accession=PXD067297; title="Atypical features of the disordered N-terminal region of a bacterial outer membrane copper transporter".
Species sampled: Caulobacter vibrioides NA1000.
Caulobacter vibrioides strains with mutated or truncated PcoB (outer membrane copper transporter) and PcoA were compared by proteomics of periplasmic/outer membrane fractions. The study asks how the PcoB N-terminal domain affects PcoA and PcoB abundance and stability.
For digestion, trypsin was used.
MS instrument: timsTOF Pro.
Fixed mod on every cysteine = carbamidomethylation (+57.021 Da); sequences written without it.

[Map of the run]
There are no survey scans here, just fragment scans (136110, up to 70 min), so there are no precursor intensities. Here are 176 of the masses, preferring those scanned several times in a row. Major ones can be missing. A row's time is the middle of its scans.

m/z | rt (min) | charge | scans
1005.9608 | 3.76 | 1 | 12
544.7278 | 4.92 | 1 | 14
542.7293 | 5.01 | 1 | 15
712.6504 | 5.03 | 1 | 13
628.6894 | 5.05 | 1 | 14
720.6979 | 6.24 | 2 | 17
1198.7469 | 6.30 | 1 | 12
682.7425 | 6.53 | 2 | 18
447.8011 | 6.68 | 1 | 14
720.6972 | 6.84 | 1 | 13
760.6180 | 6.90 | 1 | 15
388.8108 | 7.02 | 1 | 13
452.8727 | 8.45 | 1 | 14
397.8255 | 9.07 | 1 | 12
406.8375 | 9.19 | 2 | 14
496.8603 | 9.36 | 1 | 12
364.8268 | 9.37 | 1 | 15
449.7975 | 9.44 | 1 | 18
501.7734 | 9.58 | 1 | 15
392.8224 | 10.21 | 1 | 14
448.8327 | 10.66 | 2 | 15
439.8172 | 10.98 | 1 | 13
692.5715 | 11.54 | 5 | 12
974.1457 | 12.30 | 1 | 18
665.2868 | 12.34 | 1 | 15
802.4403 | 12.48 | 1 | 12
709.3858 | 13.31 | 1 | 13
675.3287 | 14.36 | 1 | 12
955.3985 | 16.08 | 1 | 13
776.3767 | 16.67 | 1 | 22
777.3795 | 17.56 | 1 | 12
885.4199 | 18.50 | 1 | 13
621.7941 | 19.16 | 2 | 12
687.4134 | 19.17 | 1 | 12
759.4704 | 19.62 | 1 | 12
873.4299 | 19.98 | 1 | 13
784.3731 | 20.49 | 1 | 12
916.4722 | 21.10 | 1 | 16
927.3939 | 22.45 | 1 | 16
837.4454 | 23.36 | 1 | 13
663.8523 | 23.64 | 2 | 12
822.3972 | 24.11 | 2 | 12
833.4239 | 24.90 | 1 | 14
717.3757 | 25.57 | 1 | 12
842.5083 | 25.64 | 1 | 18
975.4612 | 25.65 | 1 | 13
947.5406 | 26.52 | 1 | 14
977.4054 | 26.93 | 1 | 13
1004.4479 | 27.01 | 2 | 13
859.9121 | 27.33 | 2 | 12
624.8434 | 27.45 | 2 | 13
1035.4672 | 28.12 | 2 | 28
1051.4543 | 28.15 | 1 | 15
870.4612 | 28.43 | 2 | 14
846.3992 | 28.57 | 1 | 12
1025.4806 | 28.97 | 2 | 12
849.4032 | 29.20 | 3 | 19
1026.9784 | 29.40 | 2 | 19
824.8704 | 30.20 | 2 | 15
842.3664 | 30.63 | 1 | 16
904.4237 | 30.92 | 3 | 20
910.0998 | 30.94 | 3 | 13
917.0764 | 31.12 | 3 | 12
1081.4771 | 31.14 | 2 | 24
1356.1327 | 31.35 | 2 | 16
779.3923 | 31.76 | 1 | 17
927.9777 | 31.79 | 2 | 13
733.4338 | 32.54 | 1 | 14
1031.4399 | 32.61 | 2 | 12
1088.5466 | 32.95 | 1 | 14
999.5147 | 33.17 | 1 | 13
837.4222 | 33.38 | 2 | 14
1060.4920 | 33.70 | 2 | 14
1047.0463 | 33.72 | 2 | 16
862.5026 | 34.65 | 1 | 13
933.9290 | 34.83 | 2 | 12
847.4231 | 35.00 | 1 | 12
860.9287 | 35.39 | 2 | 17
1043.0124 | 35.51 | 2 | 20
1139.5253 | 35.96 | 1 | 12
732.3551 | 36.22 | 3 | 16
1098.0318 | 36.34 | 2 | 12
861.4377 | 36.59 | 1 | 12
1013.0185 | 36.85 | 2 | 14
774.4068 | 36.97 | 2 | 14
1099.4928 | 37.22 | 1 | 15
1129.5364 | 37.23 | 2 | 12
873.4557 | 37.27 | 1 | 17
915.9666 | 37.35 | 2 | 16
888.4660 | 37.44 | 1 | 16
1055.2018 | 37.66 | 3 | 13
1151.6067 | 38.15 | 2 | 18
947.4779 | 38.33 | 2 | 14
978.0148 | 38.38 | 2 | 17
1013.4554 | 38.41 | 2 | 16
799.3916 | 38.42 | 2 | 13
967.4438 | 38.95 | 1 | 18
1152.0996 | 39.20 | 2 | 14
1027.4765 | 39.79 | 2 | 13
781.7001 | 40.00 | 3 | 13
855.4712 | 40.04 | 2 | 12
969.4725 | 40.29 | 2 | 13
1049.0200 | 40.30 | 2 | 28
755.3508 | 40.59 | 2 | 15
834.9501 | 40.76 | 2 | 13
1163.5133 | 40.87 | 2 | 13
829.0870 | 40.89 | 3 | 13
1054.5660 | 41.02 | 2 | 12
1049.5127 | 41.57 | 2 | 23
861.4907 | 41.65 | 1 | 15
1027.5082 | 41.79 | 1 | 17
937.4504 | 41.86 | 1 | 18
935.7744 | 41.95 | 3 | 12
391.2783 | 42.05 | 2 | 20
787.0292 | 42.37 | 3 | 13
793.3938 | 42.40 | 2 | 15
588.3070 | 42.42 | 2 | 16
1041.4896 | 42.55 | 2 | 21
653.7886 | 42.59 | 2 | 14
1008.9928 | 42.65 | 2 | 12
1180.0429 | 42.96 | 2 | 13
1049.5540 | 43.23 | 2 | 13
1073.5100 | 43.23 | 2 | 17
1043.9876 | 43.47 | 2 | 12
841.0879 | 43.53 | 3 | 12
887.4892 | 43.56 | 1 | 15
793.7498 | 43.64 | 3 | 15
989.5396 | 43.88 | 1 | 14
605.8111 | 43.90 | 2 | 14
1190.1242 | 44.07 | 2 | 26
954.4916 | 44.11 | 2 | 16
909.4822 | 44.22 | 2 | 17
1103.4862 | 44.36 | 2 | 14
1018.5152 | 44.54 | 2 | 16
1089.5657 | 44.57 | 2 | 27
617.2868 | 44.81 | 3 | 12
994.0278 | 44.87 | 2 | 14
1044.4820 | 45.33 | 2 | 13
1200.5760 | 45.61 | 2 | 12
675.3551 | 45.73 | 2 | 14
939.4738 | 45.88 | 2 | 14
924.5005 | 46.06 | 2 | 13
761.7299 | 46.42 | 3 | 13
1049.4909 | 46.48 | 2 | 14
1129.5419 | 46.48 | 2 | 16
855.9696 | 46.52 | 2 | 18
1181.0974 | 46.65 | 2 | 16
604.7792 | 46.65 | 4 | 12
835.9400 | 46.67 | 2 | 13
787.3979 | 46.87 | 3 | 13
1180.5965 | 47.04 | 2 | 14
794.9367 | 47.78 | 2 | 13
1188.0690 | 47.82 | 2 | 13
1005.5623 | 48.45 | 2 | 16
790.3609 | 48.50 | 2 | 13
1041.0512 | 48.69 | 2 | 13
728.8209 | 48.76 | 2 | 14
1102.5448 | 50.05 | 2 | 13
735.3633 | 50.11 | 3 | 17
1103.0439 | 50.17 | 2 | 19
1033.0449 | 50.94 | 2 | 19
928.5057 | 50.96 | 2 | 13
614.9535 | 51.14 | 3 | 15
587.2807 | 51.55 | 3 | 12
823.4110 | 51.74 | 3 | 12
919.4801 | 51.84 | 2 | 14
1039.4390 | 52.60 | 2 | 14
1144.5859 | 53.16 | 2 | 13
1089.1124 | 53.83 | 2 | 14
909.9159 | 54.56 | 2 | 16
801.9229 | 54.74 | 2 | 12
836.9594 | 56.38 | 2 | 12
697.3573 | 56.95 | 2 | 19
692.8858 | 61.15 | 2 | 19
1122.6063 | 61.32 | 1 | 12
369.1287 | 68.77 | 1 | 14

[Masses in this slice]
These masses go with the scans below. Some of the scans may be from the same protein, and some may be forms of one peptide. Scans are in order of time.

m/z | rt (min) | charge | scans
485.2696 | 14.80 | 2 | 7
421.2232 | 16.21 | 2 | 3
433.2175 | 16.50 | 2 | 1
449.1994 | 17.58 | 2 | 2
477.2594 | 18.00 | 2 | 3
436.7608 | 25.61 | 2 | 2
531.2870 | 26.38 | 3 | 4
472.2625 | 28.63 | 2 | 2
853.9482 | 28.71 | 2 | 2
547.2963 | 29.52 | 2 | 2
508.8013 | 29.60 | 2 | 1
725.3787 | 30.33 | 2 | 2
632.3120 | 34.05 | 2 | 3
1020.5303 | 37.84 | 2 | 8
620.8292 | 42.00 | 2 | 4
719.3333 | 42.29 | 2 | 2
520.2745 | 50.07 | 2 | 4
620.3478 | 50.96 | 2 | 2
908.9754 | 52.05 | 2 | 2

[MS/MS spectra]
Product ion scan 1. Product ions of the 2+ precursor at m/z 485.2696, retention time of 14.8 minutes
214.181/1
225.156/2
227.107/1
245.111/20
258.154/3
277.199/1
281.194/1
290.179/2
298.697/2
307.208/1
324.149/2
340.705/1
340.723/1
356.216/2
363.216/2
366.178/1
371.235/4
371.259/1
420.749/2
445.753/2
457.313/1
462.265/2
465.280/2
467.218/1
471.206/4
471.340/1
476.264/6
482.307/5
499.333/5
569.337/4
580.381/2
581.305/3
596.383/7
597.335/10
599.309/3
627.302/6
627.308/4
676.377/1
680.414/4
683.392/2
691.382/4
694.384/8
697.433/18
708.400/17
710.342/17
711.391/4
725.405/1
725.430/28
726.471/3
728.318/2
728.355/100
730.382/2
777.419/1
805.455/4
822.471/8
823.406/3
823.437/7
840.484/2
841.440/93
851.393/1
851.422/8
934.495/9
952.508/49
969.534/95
Call: KLTRPEPE
Probability correct: 99%
Other contenders: n/a
Source protein: TonB-dependent receptor (CCNA_00210, A0A0H3C4Q2)
Annotated peaks: 225.156 -> b2-NH3, 245.111 -> y2, 258.154 -> int(TR), 290.179 -> b5-NH3++, 298.697 -> b5++, 363.216 -> b6++, 471.206 -> y4, 471.340 -> a4, 476.264 -> precursor-H2O++, 482.307 -> b4-NH3, 499.333 -> b4, 596.383 -> b5, 627.308 -> y5, 697.433 -> a6, 708.400 -> b6-NH3, 710.342 -> y6-H2O, 725.430 -> b6, 728.355 -> y6, 805.455 -> b7-NH3, 822.471 -> b7, 823.437 -> y7-H2O, 841.440 -> y7, 969.534 -> precursor

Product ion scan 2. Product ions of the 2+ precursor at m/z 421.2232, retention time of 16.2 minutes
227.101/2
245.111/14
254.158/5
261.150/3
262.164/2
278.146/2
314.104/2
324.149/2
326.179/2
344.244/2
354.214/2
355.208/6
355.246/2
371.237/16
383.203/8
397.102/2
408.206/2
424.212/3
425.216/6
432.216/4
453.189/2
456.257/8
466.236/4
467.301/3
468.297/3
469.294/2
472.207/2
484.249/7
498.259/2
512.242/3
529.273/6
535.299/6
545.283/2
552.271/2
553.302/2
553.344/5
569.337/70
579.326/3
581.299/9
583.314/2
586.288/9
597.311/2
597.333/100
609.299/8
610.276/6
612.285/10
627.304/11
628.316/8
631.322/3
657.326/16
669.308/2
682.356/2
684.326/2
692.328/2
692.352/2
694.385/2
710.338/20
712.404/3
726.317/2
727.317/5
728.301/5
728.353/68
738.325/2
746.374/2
Relative to scan 1, this peptide measures about 128.09 Da lighter. The peaks in common include that scan's y2, y5 and y6. Shifted by that mass: scan 1's b4 to 371.237 (b3 here), b5 to 468.297 (b4 here), b6 to 597.333 (b5 here), b7 to 694.385 (b6 here).
Call: LTRPEPE
Probability correct: 99%
Other contenders: n/a
Source protein: TonB-dependent receptor (CCNA_00210, A0A0H3C4Q2)
Annotated peaks: 227.101 -> y2-H2O, 245.111 -> y2, 254.158 -> int(RP), 354.214 -> b3-NH3, 355.208 -> int(TRP), 371.237 -> b3, 383.203 -> int(RPE), 453.189 -> y4-H2O, 468.297 -> b4, 484.249 -> int(TRPE), 569.337 -> a5, 579.326 -> b5-H2O, 597.333 -> b5, 609.299 -> y5-H2O, 610.276 -> y5-NH3, 627.304 -> y5, 694.385 -> b6, 710.338 -> y6-H2O, 728.353 -> y6

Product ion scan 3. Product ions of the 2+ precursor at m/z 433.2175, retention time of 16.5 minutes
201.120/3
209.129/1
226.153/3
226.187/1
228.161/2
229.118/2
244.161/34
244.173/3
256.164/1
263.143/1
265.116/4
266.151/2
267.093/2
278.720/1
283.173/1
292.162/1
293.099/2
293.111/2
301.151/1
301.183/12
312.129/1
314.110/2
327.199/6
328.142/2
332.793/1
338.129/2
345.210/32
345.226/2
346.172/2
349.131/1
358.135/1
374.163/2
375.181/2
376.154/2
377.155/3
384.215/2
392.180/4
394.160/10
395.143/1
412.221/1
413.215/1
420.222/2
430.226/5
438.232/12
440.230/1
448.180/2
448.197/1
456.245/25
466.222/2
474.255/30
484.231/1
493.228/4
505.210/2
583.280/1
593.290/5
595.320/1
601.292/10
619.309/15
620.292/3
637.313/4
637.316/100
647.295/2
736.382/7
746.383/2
Call: EVYETPK
Probability correct: 99%
Other contenders: n/a
Source protein: TonB-dependent receptor (CCNA_00210, A0A0H3C4Q2)
Annotated peaks: 201.120 -> a2, 226.153 -> y2-H2O, 229.118 -> b2, 244.161 -> y2, 265.116 -> int(YE-CO), 293.111 -> int(YE), 327.199 -> y3-H2O, 345.210 -> y3, 392.180 -> b3, 394.160 -> int(YET), 456.245 -> y4-H2O, 474.255 -> y4, 493.228 -> int(VYET), 619.309 -> y5-H2O, 620.292 -> y5-NH3, 637.316 -> y5, 736.382 -> y6

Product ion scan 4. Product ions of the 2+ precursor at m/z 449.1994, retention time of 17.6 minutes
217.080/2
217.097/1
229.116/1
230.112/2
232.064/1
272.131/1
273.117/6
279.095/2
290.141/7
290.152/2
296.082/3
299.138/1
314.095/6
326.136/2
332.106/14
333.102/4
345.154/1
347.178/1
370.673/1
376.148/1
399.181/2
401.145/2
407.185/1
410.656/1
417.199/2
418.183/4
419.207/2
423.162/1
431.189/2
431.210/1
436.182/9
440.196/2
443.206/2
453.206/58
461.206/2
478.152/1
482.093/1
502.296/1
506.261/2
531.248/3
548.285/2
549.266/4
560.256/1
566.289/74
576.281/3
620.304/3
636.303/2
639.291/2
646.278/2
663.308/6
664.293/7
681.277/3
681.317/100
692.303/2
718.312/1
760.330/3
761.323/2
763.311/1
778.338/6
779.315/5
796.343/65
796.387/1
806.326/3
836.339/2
Call: TDDLYDR
Probability correct: 99%
Other contenders: n/a
Source protein: TonB-dependent receptor (CCNA_00210, A0A0H3C4Q2)
Annotated peaks: 217.080 -> b2, 229.116 -> int(DL), 272.131 -> y2-H2O, 273.117 -> y2-NH3, 279.095 -> int(YD), 290.141 -> y2, 314.095 -> b3-H2O, 332.106 -> b3, 436.182 -> y3-NH3, 440.196 -> precursor-H2O++, 453.206 -> y3, 549.266 -> y4-NH3, 566.289 -> y4, 663.308 -> y5-H2O, 664.293 -> y5-NH3, 681.317 -> y5, 778.338 -> y6-H2O, 779.315 -> y6-NH3, 796.343 -> y6

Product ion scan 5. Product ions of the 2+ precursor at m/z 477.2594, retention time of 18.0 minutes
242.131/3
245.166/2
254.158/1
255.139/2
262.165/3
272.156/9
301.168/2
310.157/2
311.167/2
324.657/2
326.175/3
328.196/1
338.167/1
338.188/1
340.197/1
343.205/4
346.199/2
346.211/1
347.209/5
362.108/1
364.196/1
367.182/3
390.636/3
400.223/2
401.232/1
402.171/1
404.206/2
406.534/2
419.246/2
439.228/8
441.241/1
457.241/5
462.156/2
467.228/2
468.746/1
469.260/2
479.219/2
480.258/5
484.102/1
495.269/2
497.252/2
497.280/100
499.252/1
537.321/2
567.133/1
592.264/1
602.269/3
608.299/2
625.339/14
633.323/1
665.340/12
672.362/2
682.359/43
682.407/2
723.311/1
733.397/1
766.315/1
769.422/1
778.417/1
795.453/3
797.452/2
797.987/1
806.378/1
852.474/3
Call: TGLGQPGAPR
Probability correct: 99%
Other contenders: n/a
Source protein: TonB-dependent receptor (CCNA_00210, A0A0H3C4Q2)
Annotated peaks: 254.158 -> y2-H2O, 272.156 -> b3, 311.167 -> b4-H2O, 343.205 -> y3, 400.223 -> y4, 439.228 -> b5-H2O, 457.241 -> b5, 468.746 -> precursor-NH3++, 480.258 -> y5-NH3, 497.280 -> y5, 625.339 -> y6, 665.340 -> y7-NH3, 682.359 -> b8, 778.417 -> y8-NH3, 795.453 -> y8, 852.474 -> y9

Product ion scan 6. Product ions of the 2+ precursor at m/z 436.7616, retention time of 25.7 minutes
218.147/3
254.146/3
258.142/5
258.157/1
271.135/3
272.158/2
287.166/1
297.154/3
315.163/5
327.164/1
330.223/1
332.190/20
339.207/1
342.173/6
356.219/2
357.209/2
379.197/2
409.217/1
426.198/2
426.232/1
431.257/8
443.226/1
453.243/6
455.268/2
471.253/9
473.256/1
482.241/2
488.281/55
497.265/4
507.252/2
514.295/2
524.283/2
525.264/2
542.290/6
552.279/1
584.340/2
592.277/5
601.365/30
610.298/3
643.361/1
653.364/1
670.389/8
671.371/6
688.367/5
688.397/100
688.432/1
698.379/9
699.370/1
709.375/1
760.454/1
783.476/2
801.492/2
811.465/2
Call: ALSLGVNAK
Probability correct: 99%
Other contenders: n/a
Source protein: TonB-dependent receptor (CCNA_00210, A0A0H3C4Q2)
Annotated peaks: 218.147 -> y2, 254.146 -> b3-H2O, 258.142 -> int(SLG), 272.158 -> b3, 315.163 -> y3-NH3, 332.190 -> y3, 342.173 -> int(GVNA), 357.209 -> int(SLGV), 431.257 -> y4, 471.253 -> y5-NH3, 488.281 -> y5, 584.340 -> y6-NH3, 601.365 -> y6, 670.389 -> y7-H2O, 671.371 -> y7-NH3, 688.397 -> y7, 709.375 -> b8-NH3, 783.476 -> y8-H2O, 801.492 -> y8

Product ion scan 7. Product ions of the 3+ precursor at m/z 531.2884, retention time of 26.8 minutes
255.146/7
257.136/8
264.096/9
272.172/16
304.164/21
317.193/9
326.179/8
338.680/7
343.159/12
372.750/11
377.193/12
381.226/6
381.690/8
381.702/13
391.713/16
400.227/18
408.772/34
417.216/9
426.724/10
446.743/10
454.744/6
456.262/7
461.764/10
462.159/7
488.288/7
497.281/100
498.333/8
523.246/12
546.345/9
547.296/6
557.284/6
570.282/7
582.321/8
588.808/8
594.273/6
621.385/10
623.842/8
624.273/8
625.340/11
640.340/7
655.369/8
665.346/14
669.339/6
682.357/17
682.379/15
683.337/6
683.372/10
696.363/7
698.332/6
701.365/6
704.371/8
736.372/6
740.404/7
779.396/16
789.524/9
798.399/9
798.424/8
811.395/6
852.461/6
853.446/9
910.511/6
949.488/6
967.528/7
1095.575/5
Compared with scan 5, the neutral mass is about 638.34 Da heavier. Shared peaks include scan 5's y4, y5, y6 and y9. Moved by the same mass: scan 5's b3 to 910.511 (b10 here), b5 to 1095.575 (b12 here).
Call: LAVNPSGTGLGQPGAPR
Probability correct: 99%
Other contenders: n/a
Source protein: TonB-dependent receptor (CCNA_00210, A0A0H3C4Q2)
Annotated peaks: 255.146 -> y2-NH3, 272.172 -> y2, 326.179 -> y3-NH3, 343.159 -> int(PSGT), 400.227 -> y4, 497.281 -> y5, 582.321 -> b6, 588.808 -> y13-H2O++, 625.340 -> y6, 665.346 -> y7-NH3, 682.357 -> y7, 704.371 -> y15++, 740.404 -> b8, 779.396 -> b9-H2O, 852.461 -> y9, 910.511 -> b10, 967.528 -> b11, 1095.575 -> b12

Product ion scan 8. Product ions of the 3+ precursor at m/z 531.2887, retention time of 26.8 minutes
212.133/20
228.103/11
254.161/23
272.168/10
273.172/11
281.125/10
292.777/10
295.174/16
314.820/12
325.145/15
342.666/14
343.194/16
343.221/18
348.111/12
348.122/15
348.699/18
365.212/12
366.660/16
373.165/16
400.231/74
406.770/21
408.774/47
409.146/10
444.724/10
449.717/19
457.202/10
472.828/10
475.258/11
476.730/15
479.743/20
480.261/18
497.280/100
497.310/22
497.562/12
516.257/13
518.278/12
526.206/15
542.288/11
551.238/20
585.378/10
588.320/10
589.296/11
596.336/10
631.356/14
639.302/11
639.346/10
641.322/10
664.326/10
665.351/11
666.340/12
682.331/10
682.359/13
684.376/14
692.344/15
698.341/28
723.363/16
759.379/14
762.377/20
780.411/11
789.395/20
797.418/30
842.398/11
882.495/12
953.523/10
Same precursor as scan 7 and at about the same time. The peaks in common include that scan's y2, y4, y5 and y7.
Call: LAVNPSGTGLGQPGAPR
Probability correct: 85%
Other contenders: n/a
Source protein: TonB-dependent receptor (CCNA_00210, A0A0H3C4Q2)
Annotated peaks: 254.161 -> y2-H2O, 272.168 -> y2, 400.231 -> y4, 480.261 -> y5-NH3, 497.280 -> y5, 589.296 -> y13-NH3++, 639.346 -> b7, 682.359 -> y7, 723.363 -> b8-NH3, 797.418 -> b9, 953.523 -> y10

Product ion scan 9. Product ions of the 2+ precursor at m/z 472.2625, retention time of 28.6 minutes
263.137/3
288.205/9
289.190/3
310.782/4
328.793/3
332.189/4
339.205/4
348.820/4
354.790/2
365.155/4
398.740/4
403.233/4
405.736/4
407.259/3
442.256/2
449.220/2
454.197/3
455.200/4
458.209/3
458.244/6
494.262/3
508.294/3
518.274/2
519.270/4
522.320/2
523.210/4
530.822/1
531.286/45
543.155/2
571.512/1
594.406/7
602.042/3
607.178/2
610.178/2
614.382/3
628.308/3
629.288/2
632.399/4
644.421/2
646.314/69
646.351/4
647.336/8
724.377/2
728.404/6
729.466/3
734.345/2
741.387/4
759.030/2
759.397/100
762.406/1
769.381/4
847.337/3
Call: AILDGADLR
Probability correct: 99%
Other contenders: n/a
Source protein: Pentapeptide repeat protein (CCNA_02342, A0A0H3CBU5)
Annotated peaks: 288.205 -> y2, 403.233 -> y3, 531.286 -> y5, 628.308 -> y6-H2O, 629.288 -> y6-NH3, 646.314 -> y6, 741.387 -> y7-H2O, 759.397 -> y7

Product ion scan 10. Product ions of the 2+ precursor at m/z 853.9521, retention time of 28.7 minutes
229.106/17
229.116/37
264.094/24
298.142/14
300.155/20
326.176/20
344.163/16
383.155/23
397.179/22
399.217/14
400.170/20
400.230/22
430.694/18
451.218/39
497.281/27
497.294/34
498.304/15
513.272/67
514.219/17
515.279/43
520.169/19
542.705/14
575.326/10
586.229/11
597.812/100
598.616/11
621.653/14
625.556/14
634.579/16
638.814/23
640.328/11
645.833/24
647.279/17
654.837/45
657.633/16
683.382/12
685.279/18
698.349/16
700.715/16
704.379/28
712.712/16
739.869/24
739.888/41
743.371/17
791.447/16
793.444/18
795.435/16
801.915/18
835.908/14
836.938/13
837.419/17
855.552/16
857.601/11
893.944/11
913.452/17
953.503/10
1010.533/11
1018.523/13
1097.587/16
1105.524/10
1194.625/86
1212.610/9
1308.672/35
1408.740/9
Compared with scan 8, this peptide measures about 115.05 Da heavier. Recurring here: scan 8's y4, y5 and y10.
Call: DLAVNPSGTGLGQPGAPR
Probability correct: 90%
Other contenders: n/a
Source protein: TonB-dependent receptor (CCNA_00210, A0A0H3C4Q2)
Annotated peaks: 229.116 -> b2, 300.155 -> b3, 326.176 -> y3-NH3, 399.217 -> b4, 400.230 -> y4, 497.281 -> y5, 513.272 -> b5, 597.812 -> y13++, 645.833 -> y14-H2O++, 654.837 -> y14++, 704.379 -> y15++, 739.888 -> y16++, 795.435 -> y8, 837.419 -> b9-H2O, 953.503 -> y10, 1010.533 -> y11, 1097.587 -> y12, 1194.625 -> y13, 1308.672 -> y14

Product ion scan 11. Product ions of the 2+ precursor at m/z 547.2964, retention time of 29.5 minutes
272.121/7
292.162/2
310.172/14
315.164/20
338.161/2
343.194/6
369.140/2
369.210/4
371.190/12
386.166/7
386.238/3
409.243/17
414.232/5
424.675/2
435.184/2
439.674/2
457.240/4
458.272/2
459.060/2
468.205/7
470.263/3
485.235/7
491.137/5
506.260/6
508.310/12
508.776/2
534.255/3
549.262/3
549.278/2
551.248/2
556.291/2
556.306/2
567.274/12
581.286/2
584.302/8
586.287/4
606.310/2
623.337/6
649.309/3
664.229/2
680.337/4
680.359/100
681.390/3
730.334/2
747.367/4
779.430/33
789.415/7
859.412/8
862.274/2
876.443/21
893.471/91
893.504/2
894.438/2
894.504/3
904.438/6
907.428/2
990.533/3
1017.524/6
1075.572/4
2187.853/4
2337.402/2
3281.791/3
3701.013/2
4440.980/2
Call: SINVGDVVYK
Probability correct: 99%
Other contenders: n/a
Source protein: TonB-dependent receptor (CCNA_00210, A0A0H3C4Q2)
Annotated peaks: 272.121 -> int(VGD), 292.162 -> y2-H2O, 310.172 -> y2, 315.164 -> b3, 371.190 -> int(VGDV), 386.166 -> int(NVGD), 386.238 -> a4, 409.243 -> y3, 414.232 -> b4, 508.310 -> y4, 586.287 -> b6, 606.310 -> y5-NH3, 623.337 -> y5, 680.359 -> y6, 779.430 -> y7, 876.443 -> y8-NH3, 893.471 -> y8

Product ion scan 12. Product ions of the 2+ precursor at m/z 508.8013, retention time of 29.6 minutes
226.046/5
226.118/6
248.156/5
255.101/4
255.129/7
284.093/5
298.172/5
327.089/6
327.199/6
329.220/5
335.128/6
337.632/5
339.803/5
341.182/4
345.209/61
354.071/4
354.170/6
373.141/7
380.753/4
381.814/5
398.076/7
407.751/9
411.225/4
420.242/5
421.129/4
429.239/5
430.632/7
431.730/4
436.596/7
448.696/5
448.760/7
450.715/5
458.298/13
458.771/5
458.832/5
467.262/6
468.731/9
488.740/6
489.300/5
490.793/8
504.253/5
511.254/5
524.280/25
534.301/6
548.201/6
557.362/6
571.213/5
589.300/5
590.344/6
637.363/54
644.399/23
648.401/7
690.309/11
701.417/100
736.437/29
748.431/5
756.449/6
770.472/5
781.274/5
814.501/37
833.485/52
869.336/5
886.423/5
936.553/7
Call: TTLGSVLPTK
Probability correct: 99%
Other contenders: n/a
Source protein: TonB-dependent receptor (CCNA_00210, A0A0H3C4Q2)
Annotated peaks: 248.156 -> y2, 298.172 -> b3-H2O, 327.199 -> y3-H2O, 345.209 -> y3, 407.751 -> y8++, 458.298 -> y4, 557.362 -> y5, 644.399 -> y6, 701.417 -> y7, 814.501 -> y8

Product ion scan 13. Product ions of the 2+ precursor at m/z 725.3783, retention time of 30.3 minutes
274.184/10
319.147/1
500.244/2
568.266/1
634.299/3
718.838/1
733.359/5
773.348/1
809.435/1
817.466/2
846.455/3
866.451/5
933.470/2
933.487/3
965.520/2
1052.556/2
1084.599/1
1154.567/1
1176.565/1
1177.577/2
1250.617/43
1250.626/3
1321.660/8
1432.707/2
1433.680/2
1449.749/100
Call: KAPGYSLVNMDVR
Probability correct: 99%
Other contenders: n/a
Source protein: TonB-dependent receptor (CCNA_00210, A0A0H3C4Q2)
Annotated peaks: 274.184 -> y2, 500.244 -> b5-NH3, 634.299 -> y5, 733.359 -> y6, 846.455 -> y7, 933.487 -> y8, 1176.565 -> b11, 1177.577 -> b11 iso1, 1250.617 -> y11, 1321.660 -> y12, 1449.749 -> precursor

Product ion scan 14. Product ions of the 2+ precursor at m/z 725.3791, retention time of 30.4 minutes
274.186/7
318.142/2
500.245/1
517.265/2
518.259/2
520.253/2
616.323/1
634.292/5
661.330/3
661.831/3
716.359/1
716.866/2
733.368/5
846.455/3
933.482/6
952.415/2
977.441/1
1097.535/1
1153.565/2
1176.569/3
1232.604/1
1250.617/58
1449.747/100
Same precursor as scan 13 and at about the same time. Shared peaks include that scan's b11, y2, y5, y6, y7, y8 and y11.
Call: KAPGYSLVNMDVR
Probability correct: 99%
Other contenders: n/a
Source protein: TonB-dependent receptor (CCNA_00210, A0A0H3C4Q2)
Annotated peaks: 274.186 -> y2, 318.142 -> int(PGY), 500.245 -> b5-NH3, 518.259 -> int(PGYSL), 520.253 -> y4, 634.292 -> y5, 661.330 -> y12++, 661.831 -> y12++ iso1, 716.866 -> precursor-NH3++, 733.368 -> y6, 846.455 -> y7, 933.482 -> y8, 1153.565 -> y10, 1176.569 -> b11, 1232.604 -> y11-H2O, 1250.617 -> y11, 1449.747 -> precursor

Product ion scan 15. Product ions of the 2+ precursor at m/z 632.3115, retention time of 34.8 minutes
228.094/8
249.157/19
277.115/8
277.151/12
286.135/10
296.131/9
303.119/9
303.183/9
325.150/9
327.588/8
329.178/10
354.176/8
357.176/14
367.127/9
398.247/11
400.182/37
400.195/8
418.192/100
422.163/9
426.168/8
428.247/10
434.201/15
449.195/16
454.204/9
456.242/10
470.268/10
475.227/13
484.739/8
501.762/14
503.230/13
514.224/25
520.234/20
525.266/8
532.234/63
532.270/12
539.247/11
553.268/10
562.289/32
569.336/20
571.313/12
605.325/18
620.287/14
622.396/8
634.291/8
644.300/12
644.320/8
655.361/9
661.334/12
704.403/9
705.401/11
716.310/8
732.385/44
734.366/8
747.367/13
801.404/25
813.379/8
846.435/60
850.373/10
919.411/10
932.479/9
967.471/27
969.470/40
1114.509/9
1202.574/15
Call: YLGDLAVNPSGTG
Probability correct: 75%
Other contenders: n/a
Source protein: TonB-dependent receptor (CCNA_00210, A0A0H3C4Q2), if the peptide is right
Annotated peaks: 249.157 -> a2, 277.151 -> b2, 357.176 -> int(GDLA), 400.182 -> y5-H2O, 418.192 -> y5, 449.195 -> b4, 514.224 -> y6-H2O, 532.234 -> y6, 562.289 -> b5, 732.385 -> b7, 846.435 -> b8, 969.470 -> y11-H2O

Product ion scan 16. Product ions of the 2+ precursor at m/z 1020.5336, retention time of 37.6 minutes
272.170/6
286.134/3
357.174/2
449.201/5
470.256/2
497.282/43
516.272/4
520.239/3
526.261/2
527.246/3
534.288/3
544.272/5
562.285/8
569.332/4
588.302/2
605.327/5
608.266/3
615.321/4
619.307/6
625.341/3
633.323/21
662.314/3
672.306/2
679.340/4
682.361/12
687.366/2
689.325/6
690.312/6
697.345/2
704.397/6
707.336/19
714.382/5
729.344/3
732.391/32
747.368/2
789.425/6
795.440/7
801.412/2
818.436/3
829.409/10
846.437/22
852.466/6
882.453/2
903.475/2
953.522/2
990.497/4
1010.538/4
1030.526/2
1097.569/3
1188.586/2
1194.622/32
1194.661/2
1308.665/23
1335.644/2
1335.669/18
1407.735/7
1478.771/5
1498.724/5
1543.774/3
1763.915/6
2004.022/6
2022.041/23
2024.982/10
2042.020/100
Relative to scan 10, this peptide measures about 333.16 Da heavier. Shared peaks include scan 10's y5, y8, y10, y11, y12, y13 and y14. Shifted by that mass: scan 10's b2 to 562.285 (b5 here), b3 to 633.323 (b6 here), b4 to 732.391 (b7 here), b5 to 846.437 (b8 here).
Call: YLGDLAVNPSGTGLGQPGAPR
Probability correct: 99%
Other contenders: n/a
Source protein: TonB-dependent receptor (CCNA_00210, A0A0H3C4Q2)
Annotated peaks: 272.170 -> y2, 357.174 -> int(GDLA), 449.201 -> b4, 497.282 -> y5, 534.288 -> a5, 544.272 -> b5-H2O, 562.285 -> b5, 605.327 -> a6, 625.341 -> y6, 633.323 -> b6, 682.361 -> y7, 704.397 -> a7, 714.382 -> b7-H2O, 732.391 -> b7, 795.440 -> y8, 818.436 -> a8, 829.409 -> b8-NH3, 846.437 -> b8, 852.466 -> y9, 882.453 -> y19++, 953.522 -> y10, 1010.538 -> y11, 1030.526 -> b10, 1097.569 -> y12, 1188.586 -> b12, 1194.622 -> y13, 1308.665 -> y14, 1407.735 -> y15, 1478.771 -> y16, 1543.774 -> b16, 1763.915 -> y19
Further peaks fit a co-eluting peptide: VTGTNAYPTFSNPANFNVK [z=2] - 707.336 -> b7, 789.425 -> y7, 990.497 -> y9, 1335.669 -> y12, 1498.724 -> y13

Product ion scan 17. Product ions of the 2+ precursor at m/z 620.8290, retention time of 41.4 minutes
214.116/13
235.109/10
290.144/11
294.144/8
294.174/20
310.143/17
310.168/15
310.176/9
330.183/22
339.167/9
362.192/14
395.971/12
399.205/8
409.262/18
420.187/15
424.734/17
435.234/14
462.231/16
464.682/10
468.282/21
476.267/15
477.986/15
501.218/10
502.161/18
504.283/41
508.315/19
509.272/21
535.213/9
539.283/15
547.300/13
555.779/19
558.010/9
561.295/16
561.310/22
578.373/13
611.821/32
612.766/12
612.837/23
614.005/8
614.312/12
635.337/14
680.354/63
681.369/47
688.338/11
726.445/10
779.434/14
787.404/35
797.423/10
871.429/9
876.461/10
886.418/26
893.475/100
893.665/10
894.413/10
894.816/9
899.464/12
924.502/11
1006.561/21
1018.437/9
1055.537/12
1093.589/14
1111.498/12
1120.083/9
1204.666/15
Against scan 11, this peptide measures about 147.07 Da heavier. Shared peaks include that scan's y2, y4, y7 and y8. Moved by the same mass: that scan's b3 to 462.231 (b4 here), b4 to 561.310 (b5 here).
Call: FSINVGDVVYK
Probability correct: 99%
Other contenders: n/a
Source protein: TonB-dependent receptor (CCNA_00210, A0A0H3C4Q2)
Annotated peaks: 235.109 -> b2, 310.176 -> y2, 330.183 -> b3-H2O, 462.231 -> b4, 508.315 -> y4, 547.300 -> y10++, 561.310 -> b5, 779.434 -> y7, 893.475 -> y8, 1006.561 -> y9, 1093.589 -> y10

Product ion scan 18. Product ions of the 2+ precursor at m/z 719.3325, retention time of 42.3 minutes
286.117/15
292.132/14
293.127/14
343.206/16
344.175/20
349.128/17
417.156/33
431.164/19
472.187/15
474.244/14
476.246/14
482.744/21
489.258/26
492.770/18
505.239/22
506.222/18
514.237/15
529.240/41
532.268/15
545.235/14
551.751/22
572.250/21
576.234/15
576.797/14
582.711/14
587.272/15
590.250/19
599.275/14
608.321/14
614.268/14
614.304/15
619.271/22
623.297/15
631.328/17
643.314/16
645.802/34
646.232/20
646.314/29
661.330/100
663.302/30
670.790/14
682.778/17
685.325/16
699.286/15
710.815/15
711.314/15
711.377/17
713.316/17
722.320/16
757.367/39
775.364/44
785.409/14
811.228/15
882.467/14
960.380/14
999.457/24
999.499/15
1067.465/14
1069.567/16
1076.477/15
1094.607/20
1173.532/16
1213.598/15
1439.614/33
Call: YQGGVGVNWDITE
Probability correct: 65%
Other contenders: n/a
Source protein: TonB-dependent receptor (CCNA_00210, A0A0H3C4Q2), if the peptide is right
Annotated peaks: 292.132 -> b2, 344.175 -> y3-H2O, 505.239 -> b5, 529.240 -> int(NWDI), 545.235 -> b6-NH3, 643.314 -> b7-H2O, 661.330 -> b7, 663.302 -> y5, 710.815 -> precursor-NH3++, 711.314 -> precursor-NH3++ iso1, 757.367 -> b8-H2O, 775.364 -> b8, 1076.477 -> b10

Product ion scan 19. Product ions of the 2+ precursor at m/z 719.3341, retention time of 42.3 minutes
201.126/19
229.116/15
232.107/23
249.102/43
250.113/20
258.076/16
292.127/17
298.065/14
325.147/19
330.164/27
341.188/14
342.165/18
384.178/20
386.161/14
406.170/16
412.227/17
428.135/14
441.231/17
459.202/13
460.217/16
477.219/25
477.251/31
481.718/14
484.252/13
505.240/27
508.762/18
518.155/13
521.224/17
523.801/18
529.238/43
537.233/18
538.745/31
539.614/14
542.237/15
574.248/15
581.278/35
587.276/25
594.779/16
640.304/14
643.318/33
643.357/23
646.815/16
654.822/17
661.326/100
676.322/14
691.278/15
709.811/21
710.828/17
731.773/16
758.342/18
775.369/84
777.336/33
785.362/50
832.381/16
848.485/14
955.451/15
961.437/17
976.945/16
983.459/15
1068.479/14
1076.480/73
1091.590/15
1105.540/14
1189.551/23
Call: YQGGVGVNWDITE
Probability correct: 99%
Other contenders: n/a
Source protein: TonB-dependent receptor (CCNA_00210, A0A0H3C4Q2)
Annotated peaks: 249.102 -> y2, 292.127 -> b2, 330.164 -> int(DIT), 406.170 -> b4, 459.202 -> y4-H2O, 477.219 -> y4, 505.240 -> b5, 529.238 -> int(NWDI), 643.318 -> b7-H2O, 661.326 -> b7, 710.828 -> precursor-NH3++, 758.342 -> b8-NH3, 775.369 -> b8, 777.336 -> y6, 961.437 -> b9, 1076.480 -> b10, 1189.551 -> b11

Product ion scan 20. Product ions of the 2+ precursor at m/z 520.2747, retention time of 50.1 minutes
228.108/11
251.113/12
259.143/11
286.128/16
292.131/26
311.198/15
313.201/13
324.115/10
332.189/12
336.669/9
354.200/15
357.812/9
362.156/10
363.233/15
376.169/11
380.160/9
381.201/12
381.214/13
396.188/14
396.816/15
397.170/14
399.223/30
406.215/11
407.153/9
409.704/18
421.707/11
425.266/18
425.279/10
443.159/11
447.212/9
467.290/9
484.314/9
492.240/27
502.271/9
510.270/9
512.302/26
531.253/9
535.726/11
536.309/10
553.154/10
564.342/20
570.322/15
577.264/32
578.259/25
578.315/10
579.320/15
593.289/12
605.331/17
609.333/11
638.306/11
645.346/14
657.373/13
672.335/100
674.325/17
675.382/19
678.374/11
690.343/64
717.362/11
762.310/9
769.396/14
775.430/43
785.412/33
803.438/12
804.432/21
Call: YQSPTILFA
Probability correct: 95%
Other contenders: n/a
Source protein: TonB-dependent receptor (CCNA_00210, A0A0H3C4Q2)
Annotated peaks: 292.131 -> b2, 399.223 -> int(SPTI), 425.279 -> int(PTIL), 564.342 -> y5, 577.264 -> b5, 672.335 -> b6-H2O, 690.343 -> b6, 785.412 -> b7-H2O, 803.438 -> b7

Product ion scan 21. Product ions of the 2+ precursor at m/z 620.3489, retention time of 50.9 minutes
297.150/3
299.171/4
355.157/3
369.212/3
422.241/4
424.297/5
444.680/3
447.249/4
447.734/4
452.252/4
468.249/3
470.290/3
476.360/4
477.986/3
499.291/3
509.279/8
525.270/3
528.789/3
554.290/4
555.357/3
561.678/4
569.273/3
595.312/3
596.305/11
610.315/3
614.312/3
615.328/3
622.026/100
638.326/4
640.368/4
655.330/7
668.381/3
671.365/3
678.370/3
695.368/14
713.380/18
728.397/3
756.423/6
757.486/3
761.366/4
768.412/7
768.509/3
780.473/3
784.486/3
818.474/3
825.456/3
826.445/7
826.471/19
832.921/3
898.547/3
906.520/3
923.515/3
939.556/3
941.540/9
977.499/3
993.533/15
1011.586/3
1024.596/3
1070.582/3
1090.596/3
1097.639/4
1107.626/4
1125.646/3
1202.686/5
Call: ANIPGTTLGSVLP
Probability correct: 75%
Other contenders: n/a
Source protein: TonB-dependent receptor (CCNA_00210, A0A0H3C4Q2), if the peptide is right
Annotated peaks: 299.171 -> b3, 554.290 -> b6, 638.326 -> b7-NH3, 655.330 -> b7, 768.412 -> b8, 825.456 -> b9, 826.471 -> y9-H2O, 923.515 -> y10-H2O, 941.540 -> y10, 993.533 -> b11-H2O, 1107.626 -> b12-NH3

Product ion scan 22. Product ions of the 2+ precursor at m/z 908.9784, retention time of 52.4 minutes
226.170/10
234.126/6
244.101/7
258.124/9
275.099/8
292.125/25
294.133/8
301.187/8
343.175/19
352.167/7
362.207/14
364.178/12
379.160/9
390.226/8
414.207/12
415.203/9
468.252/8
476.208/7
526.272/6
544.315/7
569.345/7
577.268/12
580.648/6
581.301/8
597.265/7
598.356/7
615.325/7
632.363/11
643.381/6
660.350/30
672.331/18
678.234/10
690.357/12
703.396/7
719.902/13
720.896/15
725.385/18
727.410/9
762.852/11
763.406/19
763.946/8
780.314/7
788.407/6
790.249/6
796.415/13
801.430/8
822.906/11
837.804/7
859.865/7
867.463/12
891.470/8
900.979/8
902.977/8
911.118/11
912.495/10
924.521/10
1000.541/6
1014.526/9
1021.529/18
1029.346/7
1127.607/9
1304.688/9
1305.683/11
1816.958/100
Compared with scan 20, this peptide measures about 777.41 Da heavier. Recurring here: that scan's b2, b5 and b6.
Call: YQSPTILFAASLYTNK
Probability correct: 99%
Other contenders: n/a
Source protein: TonB-dependent receptor (CCNA_00210, A0A0H3C4Q2)
Annotated peaks: 275.099 -> b2-NH3, 292.125 -> b2, 362.207 -> y3, 379.160 -> b3, 476.208 -> b4, 577.268 -> b5, 643.381 -> int(PTILFA), 672.331 -> b6-H2O, 690.357 -> b6, 719.902 -> y13++, 725.385 -> y6, 763.406 -> y14++, 796.415 -> y7, 867.463 -> y8, 1014.526 -> y9, 1021.529 -> b9, 1127.607 -> y10, 1816.958 -> precursor

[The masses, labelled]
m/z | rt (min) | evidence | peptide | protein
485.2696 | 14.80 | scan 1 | KLTRPEPE | TonB-dependent receptor (A0A0H3C4Q2)
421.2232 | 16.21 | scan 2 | LTRPEPE | TonB-dependent receptor (A0A0H3C4Q2)
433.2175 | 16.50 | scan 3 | EVYETPK | TonB-dependent receptor (A0A0H3C4Q2)
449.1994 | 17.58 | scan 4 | TDDLYDR | TonB-dependent receptor (A0A0H3C4Q2)
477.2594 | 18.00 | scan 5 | TGLGQPGAPR | TonB-dependent receptor (A0A0H3C4Q2)
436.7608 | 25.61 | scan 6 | ALSLGVNAK | TonB-dependent receptor (A0A0H3C4Q2)
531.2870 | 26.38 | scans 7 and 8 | LAVNPSGTGLGQPGAPR | TonB-dependent receptor (A0A0H3C4Q2)
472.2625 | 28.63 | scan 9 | AILDGADLR | Pentapeptide repeat protein (A0A0H3CBU5)
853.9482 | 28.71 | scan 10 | DLAVNPSGTGLGQPGAPR | TonB-dependent receptor (A0A0H3C4Q2)
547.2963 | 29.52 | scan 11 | SINVGDVVYK | TonB-dependent receptor (A0A0H3C4Q2)
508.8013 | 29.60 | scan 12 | TTLGSVLPTK | TonB-dependent receptor (A0A0H3C4Q2)
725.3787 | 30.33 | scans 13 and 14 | KAPGYSLVNMDVR | TonB-dependent receptor (A0A0H3C4Q2)
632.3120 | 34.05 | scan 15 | YLGDLAVNPSGTG (uncertain) | TonB-dependent receptor (A0A0H3C4Q2), if the peptide is right
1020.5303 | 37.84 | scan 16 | YLGDLAVNPSGTGLGQPGAPR | TonB-dependent receptor (A0A0H3C4Q2)
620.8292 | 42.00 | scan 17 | FSINVGDVVYK | TonB-dependent receptor (A0A0H3C4Q2)
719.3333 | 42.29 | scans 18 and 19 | YQGGVGVNWDITE | TonB-dependent receptor (A0A0H3C4Q2)
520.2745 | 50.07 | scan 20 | YQSPTILFA | TonB-dependent receptor (A0A0H3C4Q2)
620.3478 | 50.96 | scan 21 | ANIPGTTLGSVLP (uncertain) | TonB-dependent receptor (A0A0H3C4Q2), if the peptide is right
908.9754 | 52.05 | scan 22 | YQSPTILFAASLYTNK | TonB-dependent receptor (A0A0H3C4Q2)

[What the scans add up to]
- Scans 1, 2, 3, 4, 5, 6, 7, 8, 10, 11, 12, 13, 14, 16, 17, 19, 20 and 22: 16 peptides of TonB-dependent receptor (CCNA_00210, A0A0H3C4Q2). These scans cover residues 581-595, 606-621, 638-648, 682-691, 694-722, 736-748 and 773-793 of its 803 residues. Scans 15, 18 and 21 may belong here too.